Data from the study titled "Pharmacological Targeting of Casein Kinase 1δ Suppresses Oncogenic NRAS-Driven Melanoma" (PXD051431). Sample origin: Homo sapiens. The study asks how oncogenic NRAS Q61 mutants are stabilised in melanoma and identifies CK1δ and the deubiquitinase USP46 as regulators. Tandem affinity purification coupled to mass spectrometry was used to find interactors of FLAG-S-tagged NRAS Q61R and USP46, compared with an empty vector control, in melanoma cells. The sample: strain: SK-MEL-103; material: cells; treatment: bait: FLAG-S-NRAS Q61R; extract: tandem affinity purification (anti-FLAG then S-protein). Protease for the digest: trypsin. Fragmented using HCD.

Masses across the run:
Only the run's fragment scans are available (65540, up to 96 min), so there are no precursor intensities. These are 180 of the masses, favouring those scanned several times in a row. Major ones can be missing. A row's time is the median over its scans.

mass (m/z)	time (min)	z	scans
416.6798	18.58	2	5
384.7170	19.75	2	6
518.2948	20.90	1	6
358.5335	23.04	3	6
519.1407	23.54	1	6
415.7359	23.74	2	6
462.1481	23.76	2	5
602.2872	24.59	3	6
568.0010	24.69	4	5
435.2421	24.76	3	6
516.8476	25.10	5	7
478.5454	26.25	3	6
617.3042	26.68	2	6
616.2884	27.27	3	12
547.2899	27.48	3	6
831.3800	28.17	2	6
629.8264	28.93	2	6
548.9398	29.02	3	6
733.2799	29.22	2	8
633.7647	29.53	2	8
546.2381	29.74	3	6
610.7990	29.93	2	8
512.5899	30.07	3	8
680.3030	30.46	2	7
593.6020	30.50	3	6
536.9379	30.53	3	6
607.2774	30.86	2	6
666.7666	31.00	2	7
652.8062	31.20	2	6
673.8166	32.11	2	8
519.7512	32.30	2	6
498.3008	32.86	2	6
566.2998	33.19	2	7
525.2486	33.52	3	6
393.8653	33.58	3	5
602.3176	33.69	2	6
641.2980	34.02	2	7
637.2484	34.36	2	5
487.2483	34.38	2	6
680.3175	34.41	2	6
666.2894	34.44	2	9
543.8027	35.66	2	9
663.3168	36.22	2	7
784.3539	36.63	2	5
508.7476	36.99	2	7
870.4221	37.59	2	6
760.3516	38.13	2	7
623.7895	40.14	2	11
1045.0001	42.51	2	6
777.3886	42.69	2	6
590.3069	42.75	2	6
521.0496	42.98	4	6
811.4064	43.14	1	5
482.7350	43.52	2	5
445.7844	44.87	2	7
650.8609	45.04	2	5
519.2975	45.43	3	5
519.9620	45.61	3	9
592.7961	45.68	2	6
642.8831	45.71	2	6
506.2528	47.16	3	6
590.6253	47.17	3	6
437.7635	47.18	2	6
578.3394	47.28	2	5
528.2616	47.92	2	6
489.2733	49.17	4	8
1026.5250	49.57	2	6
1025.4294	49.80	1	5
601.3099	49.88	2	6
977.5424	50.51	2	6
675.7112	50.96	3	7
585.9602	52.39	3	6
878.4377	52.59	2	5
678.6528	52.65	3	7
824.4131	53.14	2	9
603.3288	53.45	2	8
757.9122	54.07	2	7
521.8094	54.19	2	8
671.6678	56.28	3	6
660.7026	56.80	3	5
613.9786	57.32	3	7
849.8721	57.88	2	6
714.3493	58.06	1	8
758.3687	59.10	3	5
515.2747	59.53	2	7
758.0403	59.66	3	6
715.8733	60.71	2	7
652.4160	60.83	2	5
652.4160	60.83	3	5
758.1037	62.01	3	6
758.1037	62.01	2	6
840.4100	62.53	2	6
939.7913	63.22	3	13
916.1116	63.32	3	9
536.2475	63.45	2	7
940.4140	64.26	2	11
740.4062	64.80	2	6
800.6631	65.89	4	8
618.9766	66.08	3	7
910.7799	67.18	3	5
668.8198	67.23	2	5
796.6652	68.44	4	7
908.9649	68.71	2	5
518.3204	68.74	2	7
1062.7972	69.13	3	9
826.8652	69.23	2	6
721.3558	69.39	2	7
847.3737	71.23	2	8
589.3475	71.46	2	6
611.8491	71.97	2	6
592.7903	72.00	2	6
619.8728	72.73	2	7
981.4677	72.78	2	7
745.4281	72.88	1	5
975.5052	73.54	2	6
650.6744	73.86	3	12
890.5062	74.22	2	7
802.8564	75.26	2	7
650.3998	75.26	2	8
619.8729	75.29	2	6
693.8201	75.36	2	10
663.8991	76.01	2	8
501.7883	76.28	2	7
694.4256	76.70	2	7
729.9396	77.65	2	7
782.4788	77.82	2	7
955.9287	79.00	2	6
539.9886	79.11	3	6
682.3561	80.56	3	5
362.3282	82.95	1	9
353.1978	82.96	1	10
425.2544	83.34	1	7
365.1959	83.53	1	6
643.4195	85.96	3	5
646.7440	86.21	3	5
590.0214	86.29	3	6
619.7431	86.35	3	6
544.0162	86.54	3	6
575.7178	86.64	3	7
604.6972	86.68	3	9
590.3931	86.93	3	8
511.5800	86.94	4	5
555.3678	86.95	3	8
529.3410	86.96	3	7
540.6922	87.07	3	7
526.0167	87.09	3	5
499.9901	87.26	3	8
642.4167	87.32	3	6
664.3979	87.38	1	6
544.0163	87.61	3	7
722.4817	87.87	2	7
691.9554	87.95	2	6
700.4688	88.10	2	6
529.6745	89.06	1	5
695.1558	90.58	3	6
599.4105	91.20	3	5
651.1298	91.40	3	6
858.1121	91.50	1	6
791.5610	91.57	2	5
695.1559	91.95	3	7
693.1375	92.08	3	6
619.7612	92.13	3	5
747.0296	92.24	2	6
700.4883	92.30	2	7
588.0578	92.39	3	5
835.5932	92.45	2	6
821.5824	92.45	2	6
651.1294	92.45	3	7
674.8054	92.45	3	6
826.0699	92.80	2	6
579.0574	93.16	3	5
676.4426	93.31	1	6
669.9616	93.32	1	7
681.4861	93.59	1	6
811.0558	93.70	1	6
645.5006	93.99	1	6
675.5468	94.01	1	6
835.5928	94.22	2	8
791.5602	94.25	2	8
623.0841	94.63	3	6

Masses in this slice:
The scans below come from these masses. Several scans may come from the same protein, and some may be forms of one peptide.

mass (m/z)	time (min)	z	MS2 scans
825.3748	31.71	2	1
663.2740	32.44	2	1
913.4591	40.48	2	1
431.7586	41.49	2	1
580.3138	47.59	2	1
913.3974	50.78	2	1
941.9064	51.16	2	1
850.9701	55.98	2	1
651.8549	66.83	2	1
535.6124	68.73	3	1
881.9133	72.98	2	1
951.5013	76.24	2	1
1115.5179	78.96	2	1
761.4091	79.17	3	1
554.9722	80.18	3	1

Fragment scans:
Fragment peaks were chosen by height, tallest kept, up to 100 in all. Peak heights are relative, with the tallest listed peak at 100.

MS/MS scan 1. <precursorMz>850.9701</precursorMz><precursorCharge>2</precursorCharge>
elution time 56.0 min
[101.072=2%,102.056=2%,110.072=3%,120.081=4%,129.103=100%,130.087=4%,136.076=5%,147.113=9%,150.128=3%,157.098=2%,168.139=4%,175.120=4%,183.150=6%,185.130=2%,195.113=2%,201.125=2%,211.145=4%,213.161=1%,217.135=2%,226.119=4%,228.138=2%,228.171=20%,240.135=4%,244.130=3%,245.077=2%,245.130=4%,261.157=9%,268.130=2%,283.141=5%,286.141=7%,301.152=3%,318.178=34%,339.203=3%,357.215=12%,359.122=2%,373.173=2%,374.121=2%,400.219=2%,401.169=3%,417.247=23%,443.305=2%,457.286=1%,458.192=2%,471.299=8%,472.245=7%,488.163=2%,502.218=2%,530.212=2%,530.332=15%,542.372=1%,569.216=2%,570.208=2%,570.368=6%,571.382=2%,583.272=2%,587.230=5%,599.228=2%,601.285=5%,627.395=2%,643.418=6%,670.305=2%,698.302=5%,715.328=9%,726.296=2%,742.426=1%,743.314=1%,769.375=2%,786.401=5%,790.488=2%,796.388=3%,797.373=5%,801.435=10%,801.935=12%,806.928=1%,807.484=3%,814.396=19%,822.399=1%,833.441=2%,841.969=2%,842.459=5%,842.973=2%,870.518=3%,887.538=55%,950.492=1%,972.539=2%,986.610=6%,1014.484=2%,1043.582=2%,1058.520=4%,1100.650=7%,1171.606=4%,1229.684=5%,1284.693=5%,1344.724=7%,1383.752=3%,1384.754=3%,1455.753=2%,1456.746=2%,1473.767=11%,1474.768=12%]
Sequence: VKEDENVPFLLVGNK
Match confidence: 99%
Source protein: Ras-related protein Ral-A (RALA, P11233)
Fragment ions:
- 129.103: y1-H2O
- 887.538: y8
- 318.178: y3
- 417.247: y4
- 228.171: b2
- 814.396: b7
- 530.332: y5
- 801.935: y14++ 13C
- 357.215: b3
- 1474.768: y13 13C
- 1473.767: y13
- 801.435: y14++
- 715.328: b6
- 261.157: y2
- 147.113: y1
- 471.299: internal PFLL
- 472.245: b4
- 1100.650: y10
- 1344.724: y12
- 986.610: y9
- 643.418: y6
- 570.368: internal PFLLV
- 786.401: a7
- 797.373: b7-NH3
- 698.302: b6-NH3
- 601.285: b5
- 842.459: precursor-NH3++
- 1284.693: b11
- 1229.684: y11
- 245.130: internal PF
- 1171.606: b10
- 1058.520: b9
- 211.145: b2-NH3
- 120.081: immonium F
- 130.087: y1-NH3
- 1384.754: b12 13C
- 870.518: y8-NH3
- 244.130: y2-NH3
- 339.203: b3-H2O
- 796.388: b7-H2O
- 1383.752: b12
- 301.152: y3-NH3
- 1456.746: y13-NH3
- 502.218: internal KEDE
- 373.173: internal KED
- 488.163: internal EDEN
- 790.488: y7
- 458.192: internal DENV
- 841.969: precursor-H2O++
- 245.077: internal ED
- 583.272: b5-H2O
- 157.098: internal VG
- 359.122: internal DEN
- 102.056: immonium E
- 400.219: y4-NH3
- 1455.753: y13-H2O
- 374.121: internal EDE
- 217.135: internal PF-CO
- 213.161: internal LV
- 457.286: internal VPFL

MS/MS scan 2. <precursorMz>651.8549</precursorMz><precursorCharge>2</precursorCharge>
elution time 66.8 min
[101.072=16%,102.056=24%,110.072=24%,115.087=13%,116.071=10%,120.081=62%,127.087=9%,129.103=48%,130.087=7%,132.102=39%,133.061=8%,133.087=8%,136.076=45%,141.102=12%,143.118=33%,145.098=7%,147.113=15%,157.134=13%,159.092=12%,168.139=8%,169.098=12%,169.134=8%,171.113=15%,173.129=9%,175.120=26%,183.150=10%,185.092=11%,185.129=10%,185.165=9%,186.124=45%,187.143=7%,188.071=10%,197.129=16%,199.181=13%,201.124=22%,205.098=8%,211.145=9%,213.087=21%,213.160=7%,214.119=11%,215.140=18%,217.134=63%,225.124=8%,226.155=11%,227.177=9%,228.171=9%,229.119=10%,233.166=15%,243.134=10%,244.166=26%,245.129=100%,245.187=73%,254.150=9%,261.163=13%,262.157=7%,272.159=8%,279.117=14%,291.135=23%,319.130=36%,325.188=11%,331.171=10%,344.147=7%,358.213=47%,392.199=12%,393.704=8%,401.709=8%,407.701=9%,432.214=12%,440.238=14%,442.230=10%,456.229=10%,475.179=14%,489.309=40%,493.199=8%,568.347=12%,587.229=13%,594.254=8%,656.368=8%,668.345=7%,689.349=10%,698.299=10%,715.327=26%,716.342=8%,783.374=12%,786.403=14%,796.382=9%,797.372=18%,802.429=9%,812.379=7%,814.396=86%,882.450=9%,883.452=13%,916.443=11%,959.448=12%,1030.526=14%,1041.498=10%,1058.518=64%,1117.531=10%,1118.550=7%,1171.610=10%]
Relative to scan 1, the neutral mass is about 398.23 Da lighter. Recurring here: that scan's b2, b6, b7, b9 and b10. Shifted by that mass: scan 1's y5 to 132.102 (y1 here), y6 to 245.187 (y2 here), y8 to 489.309 (y4 here).
Sequence: VKEDENVPFLL
Match confidence: 98%
Source protein: Ras-related protein Ral-A (RALA, P11233)
Fragment ions:
- 814.396: b7
- 245.187: y2
- 1058.518: b9
- 120.081: immonium F
- 358.213: internal PFL
- 489.309: y4
- 132.102: y1
- 715.327: b6
- 102.056: immonium E
- 797.372: b7-NH3
- 786.403: a7
- 1030.526: a9
- 456.229: b8++
- 1041.498: b9-NH3
- 698.299: b6-NH3
- 1171.610: b10
- 211.145: b2-NH3
- 227.177: y2-H2O
- 407.701: b7++
- 228.171: b2
- 796.382: b7-H2O

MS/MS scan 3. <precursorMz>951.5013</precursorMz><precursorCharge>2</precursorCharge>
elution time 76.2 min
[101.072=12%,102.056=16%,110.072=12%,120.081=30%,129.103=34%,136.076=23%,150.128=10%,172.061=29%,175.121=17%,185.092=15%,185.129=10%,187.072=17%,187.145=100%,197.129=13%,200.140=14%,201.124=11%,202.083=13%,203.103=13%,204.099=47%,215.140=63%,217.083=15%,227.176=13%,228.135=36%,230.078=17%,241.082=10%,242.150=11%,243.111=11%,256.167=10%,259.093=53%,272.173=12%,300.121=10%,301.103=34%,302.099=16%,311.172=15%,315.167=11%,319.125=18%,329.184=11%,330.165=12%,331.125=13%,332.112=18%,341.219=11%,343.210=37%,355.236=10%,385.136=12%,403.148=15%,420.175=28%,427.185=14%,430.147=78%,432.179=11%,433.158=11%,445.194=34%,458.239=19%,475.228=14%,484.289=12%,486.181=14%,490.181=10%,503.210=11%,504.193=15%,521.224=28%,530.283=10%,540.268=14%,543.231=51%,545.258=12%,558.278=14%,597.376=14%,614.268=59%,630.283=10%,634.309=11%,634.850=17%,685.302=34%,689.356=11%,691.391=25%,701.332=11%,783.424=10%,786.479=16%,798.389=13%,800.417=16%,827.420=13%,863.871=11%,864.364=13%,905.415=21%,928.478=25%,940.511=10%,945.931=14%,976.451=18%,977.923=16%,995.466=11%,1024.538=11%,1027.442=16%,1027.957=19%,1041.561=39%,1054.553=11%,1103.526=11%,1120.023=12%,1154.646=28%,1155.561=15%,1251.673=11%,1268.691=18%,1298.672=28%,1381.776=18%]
Sequence: TIDDLKNQILNLTTDNA
Match confidence: 99%
Source protein: Keratin, type I cytoskeletal 10 (KRT10, P13645) (or a close relative), a common contaminant
Fragment ions:
- 187.145: a2
- 215.140: b2
- 204.099: y2
- 1041.561: b9
- 445.194: b4
- 420.175: y4
- 521.224: y5
- 1154.646: b10
- 928.478: b8
- 691.391: b12++
- 1381.776: b12
- 1268.691: b11
- 319.125: y3
- 187.072: y2-NH3
- 634.850: b11++
- 800.417: b7
- 302.099: y3-NH3
- 504.193: y5-NH3
- 311.172: internal NLT-H2O
- 403.148: y4-NH3
- 427.185: b4-H2O
- 540.268: b5-H2O
- 558.278: b5
- 331.125: internal TDN
- 197.129: b2-H2O
- 101.072: immonium Q
- 330.165: b3
- 484.289: internal LKNQ
- 329.184: internal NLT
- 1024.538: b9-NH3
- 341.219: internal ILN
- 503.210: y5-H2O
- 634.309: y6
- 1251.673: b11-NH3
- 355.236: internal QIL
- 530.283: a5

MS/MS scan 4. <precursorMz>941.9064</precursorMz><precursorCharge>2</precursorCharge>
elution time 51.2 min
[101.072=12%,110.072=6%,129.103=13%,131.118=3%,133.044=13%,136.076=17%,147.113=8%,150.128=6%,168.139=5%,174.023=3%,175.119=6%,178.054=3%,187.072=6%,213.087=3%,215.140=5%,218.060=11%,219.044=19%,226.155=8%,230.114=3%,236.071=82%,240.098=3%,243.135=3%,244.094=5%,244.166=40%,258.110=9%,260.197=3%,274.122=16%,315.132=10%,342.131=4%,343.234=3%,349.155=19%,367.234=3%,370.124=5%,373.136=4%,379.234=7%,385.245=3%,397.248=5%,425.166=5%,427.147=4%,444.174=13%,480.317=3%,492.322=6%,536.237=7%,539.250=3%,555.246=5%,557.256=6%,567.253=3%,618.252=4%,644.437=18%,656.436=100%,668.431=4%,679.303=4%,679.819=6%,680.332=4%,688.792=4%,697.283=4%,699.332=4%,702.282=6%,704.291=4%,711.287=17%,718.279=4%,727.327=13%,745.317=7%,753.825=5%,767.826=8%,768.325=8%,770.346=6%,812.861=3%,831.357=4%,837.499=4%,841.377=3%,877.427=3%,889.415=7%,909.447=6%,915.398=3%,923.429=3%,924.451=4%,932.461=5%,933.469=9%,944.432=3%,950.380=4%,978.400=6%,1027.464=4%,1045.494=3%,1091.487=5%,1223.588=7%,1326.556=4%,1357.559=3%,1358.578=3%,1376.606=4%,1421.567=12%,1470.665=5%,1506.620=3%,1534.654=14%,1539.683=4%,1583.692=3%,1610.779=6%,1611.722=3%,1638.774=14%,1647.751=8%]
Sequence: ADQELM(+15.99)TYSHDNIIC(+57.02)G
Match confidence: 99%
Source protein: Guanine nucleotide-binding protein G(I)/G(S)/G(T) subunit beta-1 (GNB1, P62873)
Fragment ions:
- 236.071: y2
- 349.155: y3
- 136.076: immonium Y
- 711.287: b12++
- 1534.654: b13
- 444.174: b4
- 133.044: immonium C(cam)
- 101.072: immonium Q
- 1421.567: b12
- 218.060: y2-H2O
- 315.132: b3
- 768.325: b13++ 13C
- 1647.751: b14
- 767.826: b13++
- 110.072: immonium H
- 702.282: b12-H2O++
- 557.256: b5
- 187.072: b2
- 1326.556: y11
- 427.147: b4-NH3
- 373.136: internal DQE
- 704.291: b6
- 539.250: b5-H2O
- 915.398: y8

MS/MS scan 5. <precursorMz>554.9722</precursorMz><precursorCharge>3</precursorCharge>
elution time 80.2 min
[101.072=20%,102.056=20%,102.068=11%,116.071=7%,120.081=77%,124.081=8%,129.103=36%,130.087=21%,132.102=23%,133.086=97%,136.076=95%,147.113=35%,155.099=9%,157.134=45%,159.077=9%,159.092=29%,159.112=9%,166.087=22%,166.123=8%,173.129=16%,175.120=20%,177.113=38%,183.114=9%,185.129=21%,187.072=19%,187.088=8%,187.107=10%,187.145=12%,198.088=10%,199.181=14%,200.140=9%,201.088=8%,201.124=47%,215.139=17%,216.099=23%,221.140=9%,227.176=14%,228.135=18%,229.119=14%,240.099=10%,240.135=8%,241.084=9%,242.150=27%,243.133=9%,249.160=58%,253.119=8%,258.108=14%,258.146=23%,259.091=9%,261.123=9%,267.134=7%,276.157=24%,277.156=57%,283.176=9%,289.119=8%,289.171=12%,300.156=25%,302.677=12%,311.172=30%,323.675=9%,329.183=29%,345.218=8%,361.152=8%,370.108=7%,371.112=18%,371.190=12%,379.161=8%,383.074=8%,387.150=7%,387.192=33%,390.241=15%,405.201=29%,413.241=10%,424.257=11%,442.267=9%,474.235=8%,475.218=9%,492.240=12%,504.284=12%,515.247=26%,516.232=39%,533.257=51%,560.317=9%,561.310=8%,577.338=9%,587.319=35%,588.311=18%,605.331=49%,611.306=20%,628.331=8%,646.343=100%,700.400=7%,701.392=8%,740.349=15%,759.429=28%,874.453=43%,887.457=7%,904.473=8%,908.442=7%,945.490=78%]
Sequence: YLLNTIADILQEEK
Match confidence: 99%
Source protein: Ubiquitin carboxyl-terminal hydrolase 46 (USP46, P62068)
Fragment ions:
- 646.343: y5
- 136.076: immonium Y
- 945.490: y8
- 249.160: a2
- 277.156: b2
- 533.257: y4
- 605.331: b5
- 201.124: internal DI-CO
- 157.134: internal IA-CO
- 874.453: y7
- 516.232: y4-NH3
- 129.103: y1-H2O
- 587.319: b5-H2O
- 147.113: y1
- 387.192: y3-H2O
- 311.172: internal LNT-H2O
- 405.201: y3
- 329.183: internal LNT
- 759.429: y6
- 242.150: internal LQ
- 515.247: y4-H2O
- 300.156: internal IAD
- 276.157: y2
- 216.099: internal NT
- 258.146: y2-H2O
- 185.129: internal IA
- 130.087: y1-NH3
- 102.056: immonium E
- 101.072: immonium Q
- 187.072: internal AD
- 588.311: b5-NH3
- 228.135: internal LN
- 215.139: internal TI
- 390.241: b3
- 227.176: internal LL
- 229.119: internal DI
- 199.181: internal LL-CO
- 258.108: internal QE
- 187.145: internal TI-CO
- 504.284: b4
- 413.241: internal IADI
- 198.088: internal NT-H2O
- 240.099: internal QE-H2O
- 159.077: internal AD-CO
- 200.140: internal LN-CO
- 241.084: internal EE-H2O
- 259.091: internal EE
- 577.338: a5
- 442.267: internal LLNT
- 323.675: y5++
- 628.331: y5-H2O
- 701.392: b6-NH3
- 904.473: b8
- 387.150: internal QEE
- 700.400: b6-H2O
- 887.457: b8-NH3
- 267.134: y4++

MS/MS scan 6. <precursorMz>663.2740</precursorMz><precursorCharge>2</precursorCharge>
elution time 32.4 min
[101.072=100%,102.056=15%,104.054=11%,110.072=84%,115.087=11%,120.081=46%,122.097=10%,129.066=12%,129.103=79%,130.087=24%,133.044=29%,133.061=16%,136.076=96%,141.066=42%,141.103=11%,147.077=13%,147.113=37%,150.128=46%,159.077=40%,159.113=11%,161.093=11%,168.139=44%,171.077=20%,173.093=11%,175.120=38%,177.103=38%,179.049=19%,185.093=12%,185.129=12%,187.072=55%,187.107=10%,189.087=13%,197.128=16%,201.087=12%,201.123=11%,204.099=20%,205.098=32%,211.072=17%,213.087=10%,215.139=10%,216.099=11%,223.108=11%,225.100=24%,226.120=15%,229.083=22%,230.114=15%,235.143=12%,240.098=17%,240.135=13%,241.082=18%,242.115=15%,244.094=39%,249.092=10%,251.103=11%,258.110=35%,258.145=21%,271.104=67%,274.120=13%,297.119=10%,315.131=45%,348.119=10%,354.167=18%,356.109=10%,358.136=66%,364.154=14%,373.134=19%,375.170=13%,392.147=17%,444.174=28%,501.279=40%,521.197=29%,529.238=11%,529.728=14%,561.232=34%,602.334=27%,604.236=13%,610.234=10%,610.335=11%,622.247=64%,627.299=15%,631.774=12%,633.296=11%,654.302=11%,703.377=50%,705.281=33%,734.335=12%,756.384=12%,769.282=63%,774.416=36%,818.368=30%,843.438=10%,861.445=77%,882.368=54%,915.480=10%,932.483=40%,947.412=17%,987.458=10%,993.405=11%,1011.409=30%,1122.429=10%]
Relative to scan 4, this peptide measures about 557.26 Da lighter. Recurring here: that scan's b2, b3 and b4. Moved by the same mass: scan 4's y8 to 358.136 (y3 here), y11 to 769.282 (y6 here).
Sequence: ADQELM(+15.99)TYSHD
Match confidence: 99%
Source protein: Guanine nucleotide-binding protein G(I)/G(S)/G(T) subunit beta-1 (GNB1, P62873)
Fragment ions:
- 101.072: immonium Q
- 136.076: immonium Y
- 110.072: immonium H
- 271.104: y2
- 358.136: y3
- 622.247: y5
- 769.282: y6
- 187.072: b2
- 882.368: y7
- 315.131: b3
- 159.077: a2
- 561.232: y9-H2O++
- 705.281: y6-CH4SO
- 818.368: y7-CH4SO
- 1011.409: y8
- 521.197: y4
- 444.174: b4
- 373.134: internal DQE
- 947.412: y8-CH4SO
- 102.056: immonium E
- 604.236: y5-H2O
- 993.405: y8-H2O
- 104.054: immonium M
- 297.119: b3-H2O

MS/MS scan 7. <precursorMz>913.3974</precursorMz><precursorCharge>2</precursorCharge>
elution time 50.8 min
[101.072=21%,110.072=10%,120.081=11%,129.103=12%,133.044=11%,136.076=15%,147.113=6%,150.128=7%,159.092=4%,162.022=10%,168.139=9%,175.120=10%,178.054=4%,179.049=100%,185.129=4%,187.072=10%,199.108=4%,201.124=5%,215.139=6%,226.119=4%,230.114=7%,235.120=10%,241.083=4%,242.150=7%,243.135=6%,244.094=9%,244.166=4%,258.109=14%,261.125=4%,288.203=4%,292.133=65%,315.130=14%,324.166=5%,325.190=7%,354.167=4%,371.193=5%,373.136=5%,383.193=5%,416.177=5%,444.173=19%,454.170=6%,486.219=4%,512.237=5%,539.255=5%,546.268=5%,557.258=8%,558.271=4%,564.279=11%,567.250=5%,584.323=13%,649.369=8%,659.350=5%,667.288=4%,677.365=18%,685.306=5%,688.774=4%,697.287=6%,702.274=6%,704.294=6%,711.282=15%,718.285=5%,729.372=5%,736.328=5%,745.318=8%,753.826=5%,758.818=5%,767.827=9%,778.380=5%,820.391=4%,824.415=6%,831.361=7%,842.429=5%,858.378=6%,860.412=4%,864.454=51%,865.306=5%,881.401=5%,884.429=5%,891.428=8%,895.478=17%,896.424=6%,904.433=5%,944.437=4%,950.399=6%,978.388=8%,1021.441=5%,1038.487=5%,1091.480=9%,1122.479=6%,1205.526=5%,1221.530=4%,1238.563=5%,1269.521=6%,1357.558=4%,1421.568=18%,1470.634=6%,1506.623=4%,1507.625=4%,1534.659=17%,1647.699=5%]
Against scan 4, this peptide measures about 57.02 Da lighter. The peaks in common include scan 4's b3, b4, b5, b6, b12, b12++, b13 and b13++. Moved by the same mass: scan 4's y2 to 179.049 (y1 here), y3 to 292.133 (y2 here), y8 to 858.378 (y7 here), y11 to 1269.521 (y10 here).
Sequence: ADQELM(+15.99)TYSHDNIIC(+57.02)
Match confidence: 99%
Source protein: Guanine nucleotide-binding protein G(I)/G(S)/G(T) subunit beta-1 (GNB1, P62873)
Fragment ions:
- 179.049: y1
- 292.133: y2
- 101.072: immonium Q
- 444.173: b4
- 1421.568: b12
- 1534.659: b13
- 136.076: immonium Y
- 711.282: b12++
- 315.130: b3
- 133.044: immonium C(cam)
- 187.072: b2
- 110.072: immonium H
- 767.827: b13++
- 557.258: b5
- 1269.521: y10
- 702.274: b12-H2O++
- 454.170: internal SHDN
- 858.378: y7
- 1122.479: y9
- 950.399: b8-H2O
- 704.294: b6
- 373.136: internal DQE
- 371.193: internal QEL
- 1205.526: y10-CH4SO
- 416.177: a4
- 758.818: b13-H2O++
- 1021.441: y8
- 486.219: internal DQEL

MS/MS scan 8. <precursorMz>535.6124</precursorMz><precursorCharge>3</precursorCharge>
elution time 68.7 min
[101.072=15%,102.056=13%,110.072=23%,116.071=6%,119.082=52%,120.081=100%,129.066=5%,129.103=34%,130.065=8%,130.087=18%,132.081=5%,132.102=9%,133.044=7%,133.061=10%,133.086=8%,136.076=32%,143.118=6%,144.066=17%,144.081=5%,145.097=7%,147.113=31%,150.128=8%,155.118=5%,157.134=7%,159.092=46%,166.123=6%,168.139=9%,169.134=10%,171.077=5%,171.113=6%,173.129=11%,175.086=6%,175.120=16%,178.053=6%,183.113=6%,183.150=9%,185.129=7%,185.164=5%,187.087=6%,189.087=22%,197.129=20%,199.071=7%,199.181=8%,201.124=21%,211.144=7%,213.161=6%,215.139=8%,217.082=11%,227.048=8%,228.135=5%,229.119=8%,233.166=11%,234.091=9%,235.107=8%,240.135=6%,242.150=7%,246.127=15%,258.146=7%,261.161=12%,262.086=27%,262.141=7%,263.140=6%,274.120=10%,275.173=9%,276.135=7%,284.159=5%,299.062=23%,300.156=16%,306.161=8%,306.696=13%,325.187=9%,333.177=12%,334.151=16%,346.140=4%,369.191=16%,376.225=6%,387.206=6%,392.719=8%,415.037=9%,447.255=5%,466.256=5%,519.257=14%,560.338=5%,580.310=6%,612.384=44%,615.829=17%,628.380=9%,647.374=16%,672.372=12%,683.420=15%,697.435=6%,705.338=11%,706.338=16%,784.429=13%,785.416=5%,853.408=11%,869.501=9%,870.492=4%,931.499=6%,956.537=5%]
Sequence: TC(+57.02)LADLFHSIATQK
Match confidence: 99%
Source protein: Ubiquitin carboxyl-terminal hydrolase 46 (USP46, P62068) (or a close relative)
Fragment ions:
- 120.081: immonium F
- 129.103: y1-H2O
- 147.113: y1
- 262.086: b2
- 110.072: immonium H
- 130.087: y1-NH3
- 615.829: y11++
- 647.374: y6
- 300.156: internal LAD
- 101.072: immonium Q
- 784.429: y7
- 672.372: y12++
- 234.091: a2
- 275.173: y2
- 392.719: y7++
- 133.044: immonium C(cam)
- 258.146: y2-NH3
- 580.310: y10++
- 376.225: y3
- 931.499: y8
- 466.256: y8++
- 560.338: y5
- 447.255: y4

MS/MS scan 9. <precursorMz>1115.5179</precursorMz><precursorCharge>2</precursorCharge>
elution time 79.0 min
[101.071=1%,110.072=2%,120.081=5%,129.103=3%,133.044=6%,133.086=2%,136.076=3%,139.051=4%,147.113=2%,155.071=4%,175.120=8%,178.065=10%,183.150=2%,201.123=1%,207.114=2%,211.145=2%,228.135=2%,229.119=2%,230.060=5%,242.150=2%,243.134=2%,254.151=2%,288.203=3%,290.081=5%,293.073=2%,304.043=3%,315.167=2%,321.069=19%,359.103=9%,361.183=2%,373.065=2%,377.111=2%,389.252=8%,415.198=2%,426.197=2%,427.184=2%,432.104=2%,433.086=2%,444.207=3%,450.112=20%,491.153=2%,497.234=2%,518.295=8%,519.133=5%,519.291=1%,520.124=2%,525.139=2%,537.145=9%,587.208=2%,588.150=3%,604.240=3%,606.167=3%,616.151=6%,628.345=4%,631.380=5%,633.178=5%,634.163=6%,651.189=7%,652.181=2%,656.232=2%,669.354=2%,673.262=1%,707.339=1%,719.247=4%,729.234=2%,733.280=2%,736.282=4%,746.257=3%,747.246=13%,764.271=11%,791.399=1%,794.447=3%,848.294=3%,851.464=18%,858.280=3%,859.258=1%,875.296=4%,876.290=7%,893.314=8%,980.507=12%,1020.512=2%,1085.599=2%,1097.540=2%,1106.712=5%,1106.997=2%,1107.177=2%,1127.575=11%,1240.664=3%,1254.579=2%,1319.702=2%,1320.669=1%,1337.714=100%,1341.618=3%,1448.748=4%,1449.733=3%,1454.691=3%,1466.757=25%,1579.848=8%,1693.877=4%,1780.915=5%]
Sequence: C(+57.02)C(+57.02)ESNLEPLFEGYIETLR
Match confidence: 99%
Fragment ions:
- 1337.714: y11
- 1466.757: y12
- 450.112: b3
- 321.069: b2
- 851.464: y7
- 747.246: b6-NH3
- 980.507: y8
- 1127.575: y9
- 764.271: b6
- 537.145: b4
- 359.103: internal C(+57.02)ES-H2O
- 175.120: y1
- 389.252: y3
- 893.314: b7
- 1579.848: y13
- 518.295: y4
- 651.189: b5
- 876.290: b7-NH3
- 634.163: b5-NH3
- 133.044: a1
- 631.380: y5
- 633.178: b5-H2O
- 120.081: immonium F
- 519.133: b4-H2O
- 290.081: internal C(+57.02)E
- 1780.915: y15
- 1693.877: y14
- 736.282: a6
- 1448.748: y12-H2O
- 136.076: immonium Y
- 746.257: b6-H2O
- 444.207: internal ESNL
- 794.447: y6
- 1240.664: y10
- 1449.733: y12-NH3
- 288.203: y2
- 1319.702: y11-H2O
- 377.111: internal C(+57.02)ES
- 315.167: internal SNL
- 432.104: b3-H2O
- 293.073: a2
- 211.145: internal PL
- 243.134: internal LE
- 1106.997: precursor-NH3++
- 183.150: internal PL-CO
- 491.153: internal C(+57.02)ESN
- 669.354: y11++
- 228.135: internal NL
- 707.339: internal PLFEGY

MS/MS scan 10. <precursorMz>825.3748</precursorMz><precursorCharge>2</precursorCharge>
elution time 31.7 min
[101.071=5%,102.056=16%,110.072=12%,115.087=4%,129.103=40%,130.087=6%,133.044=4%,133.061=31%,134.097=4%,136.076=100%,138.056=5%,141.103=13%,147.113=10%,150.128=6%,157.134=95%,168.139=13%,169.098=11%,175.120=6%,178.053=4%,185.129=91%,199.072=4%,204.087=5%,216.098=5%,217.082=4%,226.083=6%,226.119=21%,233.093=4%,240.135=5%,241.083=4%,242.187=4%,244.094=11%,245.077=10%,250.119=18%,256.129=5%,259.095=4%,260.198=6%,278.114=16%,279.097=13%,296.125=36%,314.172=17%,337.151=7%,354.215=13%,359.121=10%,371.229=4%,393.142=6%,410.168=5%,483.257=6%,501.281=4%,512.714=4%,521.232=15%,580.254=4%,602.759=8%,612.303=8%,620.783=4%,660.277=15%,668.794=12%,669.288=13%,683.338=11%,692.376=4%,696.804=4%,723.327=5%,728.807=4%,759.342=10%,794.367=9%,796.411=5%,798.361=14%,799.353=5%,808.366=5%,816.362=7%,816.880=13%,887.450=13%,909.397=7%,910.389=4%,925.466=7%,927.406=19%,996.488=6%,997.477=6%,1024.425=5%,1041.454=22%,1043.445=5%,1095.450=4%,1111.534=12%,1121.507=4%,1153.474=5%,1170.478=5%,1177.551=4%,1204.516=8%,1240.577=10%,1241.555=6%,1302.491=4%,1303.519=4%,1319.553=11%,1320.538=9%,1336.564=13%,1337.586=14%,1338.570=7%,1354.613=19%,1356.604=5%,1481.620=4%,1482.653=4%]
Sequence: AIEPQKEEADENYN
Match confidence: 99%
Source protein: Syntaxin-4 (STX4, Q12846)
Fragment ions:
- 136.076: immonium Y
- 157.134: a2
- 185.129: b2
- 296.125: y2
- 133.061: y1
- 226.119: internal PQ
- 1354.613: b12
- 314.172: b3
- 102.056: immonium E
- 278.114: y2-H2O
- 660.277: y11-NH3++
- 1337.586: b12-NH3
- 279.097: y2-NH3
- 1336.564: y11
- 354.215: internal PQK
- 669.288: b12-NH3++
- 668.794: y11++
- 1111.534: b10
- 1319.553: y11-NH3
- 244.094: internal EN
- 683.338: internal PQKEEA
- 1240.577: b11
- 245.077: internal DE
- 359.121: internal DEN
- 759.342: b13++
- 612.303: internal PQKEE
- 816.362: precursor-H2O++
- 925.466: b8
- 226.083: internal EN-H2O
- 393.142: y3-NH3
- 483.257: internal EPQK
- 996.488: b9
- 101.071: immonium Q
- 410.168: y3
- 796.411: b7
- 216.098: internal EN-CO
- 620.783: b11++
- 217.082: internal DE-CO
- 259.095: internal EE
- 241.083: internal EE-H2O

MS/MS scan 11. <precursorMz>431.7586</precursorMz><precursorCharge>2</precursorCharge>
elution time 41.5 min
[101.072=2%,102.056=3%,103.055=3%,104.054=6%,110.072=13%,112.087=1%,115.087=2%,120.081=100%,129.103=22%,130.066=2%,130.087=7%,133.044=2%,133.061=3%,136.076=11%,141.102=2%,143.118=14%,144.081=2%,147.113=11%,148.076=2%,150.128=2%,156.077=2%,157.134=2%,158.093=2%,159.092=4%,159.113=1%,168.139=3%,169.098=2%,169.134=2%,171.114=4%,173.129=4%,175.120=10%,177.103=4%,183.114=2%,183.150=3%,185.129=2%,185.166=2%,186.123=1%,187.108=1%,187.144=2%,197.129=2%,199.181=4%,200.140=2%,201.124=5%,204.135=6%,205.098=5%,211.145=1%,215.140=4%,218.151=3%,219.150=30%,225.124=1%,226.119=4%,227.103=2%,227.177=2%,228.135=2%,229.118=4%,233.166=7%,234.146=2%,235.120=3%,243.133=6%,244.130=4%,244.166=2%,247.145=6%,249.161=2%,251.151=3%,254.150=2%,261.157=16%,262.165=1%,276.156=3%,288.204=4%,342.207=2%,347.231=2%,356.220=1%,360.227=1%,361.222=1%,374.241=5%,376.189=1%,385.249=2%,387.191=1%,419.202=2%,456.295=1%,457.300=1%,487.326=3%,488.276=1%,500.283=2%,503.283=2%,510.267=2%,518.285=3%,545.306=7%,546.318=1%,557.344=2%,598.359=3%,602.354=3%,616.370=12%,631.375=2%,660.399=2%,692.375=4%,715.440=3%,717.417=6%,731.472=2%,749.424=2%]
Sequence: FVELINK
Match confidence: 99%
Source protein: Syntaxin-4 (STX4, Q12846)
Fragment ions:
- 120.081: immonium F
- 219.150: a2
- 129.103: y1-H2O
- 261.157: y2
- 616.370: y5
- 147.113: y1
- 130.087: y1-NH3
- 243.133: internal EL
- 247.145: b2
- 374.241: y3
- 201.124: internal VE-CO
- 215.140: internal EL-CO
- 199.181: internal LI-CO
- 244.130: y2-NH3
- 229.118: internal VE
- 715.440: y6
- 598.359: y5-H2O
- 487.326: y4
- 602.354: b5
- 102.056: immonium E
- 228.135: internal IN
- 342.207: internal VEL
- 227.177: internal LI
- 244.166: y4++
- 200.140: internal IN-CO
- 376.189: b3
- 356.220: internal ELI
- 225.124: internal EL-H2O

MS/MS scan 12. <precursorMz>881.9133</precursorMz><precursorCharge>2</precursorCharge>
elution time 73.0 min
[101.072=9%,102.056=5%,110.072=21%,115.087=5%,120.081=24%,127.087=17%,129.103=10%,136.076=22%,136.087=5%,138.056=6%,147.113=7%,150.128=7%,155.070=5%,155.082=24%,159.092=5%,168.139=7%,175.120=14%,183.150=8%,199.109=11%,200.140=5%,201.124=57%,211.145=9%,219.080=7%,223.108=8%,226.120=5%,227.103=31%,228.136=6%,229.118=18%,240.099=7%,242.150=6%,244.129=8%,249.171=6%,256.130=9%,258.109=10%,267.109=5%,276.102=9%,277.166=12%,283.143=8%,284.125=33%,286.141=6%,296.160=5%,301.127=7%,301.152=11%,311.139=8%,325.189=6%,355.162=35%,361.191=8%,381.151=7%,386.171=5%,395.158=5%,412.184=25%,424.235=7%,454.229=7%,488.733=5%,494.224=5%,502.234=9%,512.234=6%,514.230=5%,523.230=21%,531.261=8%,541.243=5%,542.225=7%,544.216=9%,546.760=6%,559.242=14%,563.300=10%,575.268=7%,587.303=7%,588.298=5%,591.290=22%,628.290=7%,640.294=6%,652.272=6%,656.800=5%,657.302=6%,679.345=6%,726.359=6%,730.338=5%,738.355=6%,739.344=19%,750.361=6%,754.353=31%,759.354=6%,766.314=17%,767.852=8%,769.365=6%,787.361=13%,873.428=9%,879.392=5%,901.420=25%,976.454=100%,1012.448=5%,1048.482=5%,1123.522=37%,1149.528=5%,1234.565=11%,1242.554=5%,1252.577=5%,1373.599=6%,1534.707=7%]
Sequence: DIGPEQFPINEHYFG
Match confidence: 99%
Source protein: Ubiquitin carboxyl-terminal hydrolase 46 (USP46, P62068)
Fragment ions:
- 976.454: y8
- 201.124: a2
- 1123.522: y9
- 355.162: internal PEQ
- 284.125: internal GPE
- 754.353: internal PINEHY
- 412.184: internal GPEQ
- 120.081: immonium F
- 591.290: internal PINEH
- 136.076: immonium Y
- 110.072: immonium H
- 523.230: y4
- 739.344: y12++
- 229.118: b2
- 766.314: y6
- 787.361: b7
- 1234.565: y10-NH3
- 544.216: internal NEHY
- 101.072: immonium Q
- 767.852: y13++
- 223.108: y2
- 454.229: internal PINE
- 381.151: internal NEH
- 1534.707: y13
- 286.141: b3
- 325.189: internal PIN
- 640.294: b6
- 512.234: b5
- 652.272: y5
- 102.056: immonium E
- 879.392: y7
- 488.733: y8++
- 494.224: b5-H2O
- 386.171: y3
- 730.338: y12-H2O++

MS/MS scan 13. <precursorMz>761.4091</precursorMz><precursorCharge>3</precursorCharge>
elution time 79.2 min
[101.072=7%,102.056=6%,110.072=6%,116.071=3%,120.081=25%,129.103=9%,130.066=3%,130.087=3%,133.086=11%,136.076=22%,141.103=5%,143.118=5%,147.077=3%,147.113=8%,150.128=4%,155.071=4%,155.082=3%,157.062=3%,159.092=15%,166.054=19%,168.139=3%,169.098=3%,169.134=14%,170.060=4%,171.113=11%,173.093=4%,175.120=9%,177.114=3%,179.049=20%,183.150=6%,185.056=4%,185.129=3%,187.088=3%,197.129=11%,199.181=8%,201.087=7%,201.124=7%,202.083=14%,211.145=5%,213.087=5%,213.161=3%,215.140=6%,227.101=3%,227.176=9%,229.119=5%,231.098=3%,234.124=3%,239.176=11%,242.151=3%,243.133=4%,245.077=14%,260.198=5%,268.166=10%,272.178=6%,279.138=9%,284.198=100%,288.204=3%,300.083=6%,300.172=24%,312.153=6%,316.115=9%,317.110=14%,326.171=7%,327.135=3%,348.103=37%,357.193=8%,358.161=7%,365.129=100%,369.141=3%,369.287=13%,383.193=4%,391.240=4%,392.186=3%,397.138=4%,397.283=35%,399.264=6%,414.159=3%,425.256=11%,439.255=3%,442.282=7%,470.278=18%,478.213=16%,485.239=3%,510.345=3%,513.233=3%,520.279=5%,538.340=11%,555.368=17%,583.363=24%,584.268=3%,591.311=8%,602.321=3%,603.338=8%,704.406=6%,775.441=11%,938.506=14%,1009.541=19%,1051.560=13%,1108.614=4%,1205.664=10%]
Sequence: FSIVGTRSNDPVAYALAEMLK
Match confidence: 99%
Source protein: Tropomodulin-1 (TMOD1, P28289)
Fragment ions:
- 120.081: immonium F
- 136.076: immonium Y
- 1009.541: y9
- 938.506: y8
- 775.441: y7
- 1205.664: y11
- 129.103: y1-H2O
- 591.311: y5
- 147.113: y1
- 603.338: y11++
- 102.056: immonium E
- 704.406: y6
- 520.279: y4
- 260.198: y2
- 1108.614: y10
- 391.240: y3
- 130.087: y1-NH3

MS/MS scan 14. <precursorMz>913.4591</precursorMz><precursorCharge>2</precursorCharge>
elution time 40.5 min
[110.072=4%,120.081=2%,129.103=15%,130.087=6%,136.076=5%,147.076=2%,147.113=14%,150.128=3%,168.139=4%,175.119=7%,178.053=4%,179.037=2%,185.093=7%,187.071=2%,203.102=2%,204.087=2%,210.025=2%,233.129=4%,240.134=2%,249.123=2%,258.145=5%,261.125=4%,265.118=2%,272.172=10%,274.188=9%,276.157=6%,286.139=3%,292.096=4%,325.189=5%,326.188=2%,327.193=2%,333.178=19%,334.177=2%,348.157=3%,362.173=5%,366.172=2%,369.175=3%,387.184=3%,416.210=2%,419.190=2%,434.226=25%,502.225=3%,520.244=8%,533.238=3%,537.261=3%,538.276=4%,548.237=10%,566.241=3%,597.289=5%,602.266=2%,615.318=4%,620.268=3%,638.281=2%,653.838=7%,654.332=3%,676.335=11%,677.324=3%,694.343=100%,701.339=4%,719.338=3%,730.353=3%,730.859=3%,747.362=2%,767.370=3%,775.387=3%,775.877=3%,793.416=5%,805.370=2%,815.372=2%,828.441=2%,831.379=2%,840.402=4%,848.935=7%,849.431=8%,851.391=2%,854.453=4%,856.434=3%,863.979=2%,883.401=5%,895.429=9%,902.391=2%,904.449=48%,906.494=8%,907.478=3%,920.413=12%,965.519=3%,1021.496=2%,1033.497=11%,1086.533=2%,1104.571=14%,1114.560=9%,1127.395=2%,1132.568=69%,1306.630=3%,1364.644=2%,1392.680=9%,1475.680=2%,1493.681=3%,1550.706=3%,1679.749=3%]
Sequence: EFKDREDLVPYTGEK
Match confidence: 99%
Source protein: Tropomodulin-1 (TMOD1, P28289)
Fragment ions:
- 694.343: y6
- 1132.568: b9
- 904.449: precursor-H2O++
- 434.226: y4
- 333.178: y3
- 129.103: y1-H2O
- 147.113: y1
- 1104.571: a9
- 920.413: b7
- 676.335: b5
- 1033.497: b8
- 548.237: internal PYTGE
- 1114.560: b9-H2O
- 1392.680: b11
- 520.244: b4
- 906.494: y8
- 849.431: y14++ 13C
- 653.838: y11++
- 848.935: y14++
- 130.087: y1-NH3
- 276.157: y2
- 597.289: y5
- 136.076: immonium Y
- 793.416: y7
- 258.145: y2-H2O
- 362.173: internal PYT
- 233.129: internal PY-CO
- 840.402: b14++
- 261.125: internal PY
- 615.318: b10++
- 502.225: b4-H2O
- 775.877: b13++
- 677.324: y6-NH3
- 767.370: b13-NH3++
- 747.362: b12++
- 187.071: internal GE
- 120.081: immonium F
- 249.123: a2
- 416.210: y4-H2O
- 265.118: internal YT

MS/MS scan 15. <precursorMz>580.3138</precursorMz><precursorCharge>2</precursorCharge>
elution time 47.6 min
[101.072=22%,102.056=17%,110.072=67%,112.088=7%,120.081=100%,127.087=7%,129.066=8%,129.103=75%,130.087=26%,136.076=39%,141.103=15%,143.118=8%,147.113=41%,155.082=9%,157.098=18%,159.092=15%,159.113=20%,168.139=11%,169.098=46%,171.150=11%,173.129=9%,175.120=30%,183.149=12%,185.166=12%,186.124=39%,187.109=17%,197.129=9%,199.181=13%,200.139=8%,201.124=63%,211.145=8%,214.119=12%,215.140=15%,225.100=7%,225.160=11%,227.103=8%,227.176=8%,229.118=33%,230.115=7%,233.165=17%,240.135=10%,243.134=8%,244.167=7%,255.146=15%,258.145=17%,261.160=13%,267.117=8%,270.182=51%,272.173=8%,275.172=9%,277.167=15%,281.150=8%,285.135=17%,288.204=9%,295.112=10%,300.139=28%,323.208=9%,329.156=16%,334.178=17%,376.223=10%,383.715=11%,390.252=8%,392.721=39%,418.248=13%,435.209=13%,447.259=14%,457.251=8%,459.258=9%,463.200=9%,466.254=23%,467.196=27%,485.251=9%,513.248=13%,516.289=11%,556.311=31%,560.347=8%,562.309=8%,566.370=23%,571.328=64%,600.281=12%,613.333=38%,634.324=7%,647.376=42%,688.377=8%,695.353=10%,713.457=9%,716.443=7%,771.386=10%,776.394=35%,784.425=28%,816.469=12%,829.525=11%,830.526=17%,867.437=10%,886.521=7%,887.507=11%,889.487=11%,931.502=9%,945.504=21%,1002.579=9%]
Compared with scan 8, the neutral mass is about 445.20 Da lighter. Shared peaks include scan 8's y2, y3, y4, y5, y6, y7++, y8 and y8++.
Sequence: DLFHSIATQK
Match confidence: 99%
Source protein: Ubiquitin carboxyl-terminal hydrolase 46 (USP46, P62068) (or a close relative)
Fragment ions:
- 120.081: immonium F
- 129.103: y1-H2O
- 110.072: immonium H
- 201.124: a2
- 647.376: y6
- 147.113: y1
- 392.721: y7++
- 229.118: b2
- 130.087: y1-NH3
- 466.254: y8++
- 101.072: immonium Q
- 258.145: y2-NH3
- 447.259: y4
- 513.248: b4
- 600.281: b5
- 383.715: y7-H2O++
- 867.437: b8-H2O
- 376.223: y3
- 695.353: b6-H2O
- 931.502: y8
- 485.251: a4
- 275.172: y2
- 457.251: y8-H2O++
- 560.347: y5

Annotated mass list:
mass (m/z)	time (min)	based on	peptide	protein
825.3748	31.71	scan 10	AIEPQKEEADENYN	STX4
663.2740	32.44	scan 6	ADQELM(+15.99)TYSHD	GNB1
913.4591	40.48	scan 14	EFKDREDLVPYTGEK	TMOD1
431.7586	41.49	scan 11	FVELINK	STX4
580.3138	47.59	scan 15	DLFHSIATQK	USP46 (or a close relative)
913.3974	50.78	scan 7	ADQELM(+15.99)TYSHDNIIC(+57.02)	GNB1
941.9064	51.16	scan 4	ADQELM(+15.99)TYSHDNIIC(+57.02)G	GNB1
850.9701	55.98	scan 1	VKEDENVPFLLVGNK	RALA
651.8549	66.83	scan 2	VKEDENVPFLL	RALA
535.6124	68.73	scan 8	TC(+57.02)LADLFHSIATQK	USP46 (or a close relative)
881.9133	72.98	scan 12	DIGPEQFPINEHYFG	USP46
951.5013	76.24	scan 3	TIDDLKNQILNLTTDNA	KRT10 (or a close relative), a contaminant
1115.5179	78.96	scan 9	C(+57.02)C(+57.02)ESNLEPLFEGYIETLR	-
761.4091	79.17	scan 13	FSIVGTRSNDPVAYALAEMLK	TMOD1
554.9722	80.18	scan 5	YLLNTIADILQEEK	USP46

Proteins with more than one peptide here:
- Scans 1 and 2: 2 peptides of Ras-related protein Ral-A (RALA, P11233). These scans cover residues 114-128 of its 206 residues.
- Scans 4, 6 and 7: 3 peptides of Guanine nucleotide-binding protein G(I)/G(S)/G(T) subunit beta-1 (GNB1, P62873). These scans cover residues 257-272 of its 340 residues.
- Scans 5, 8, 12 and 15: 4 peptides of Ubiquitin carboxyl-terminal hydrolase 46 (USP46, P62068). These scans cover residues 22-36, 78-91 and 127-140 of its 366 residues. 2 of the peptides could also come from a close relative.
- Scans 10 and 11: 2 peptides of Syntaxin-4 (STX4, Q12846). These scans cover residues 103-116 and 134-140 of its 297 residues.
- Scans 13 and 14: 2 peptides of Tropomodulin-1 (TMOD1, P28289). These scans cover residues 77-91 and 229-249 of its 359 residues.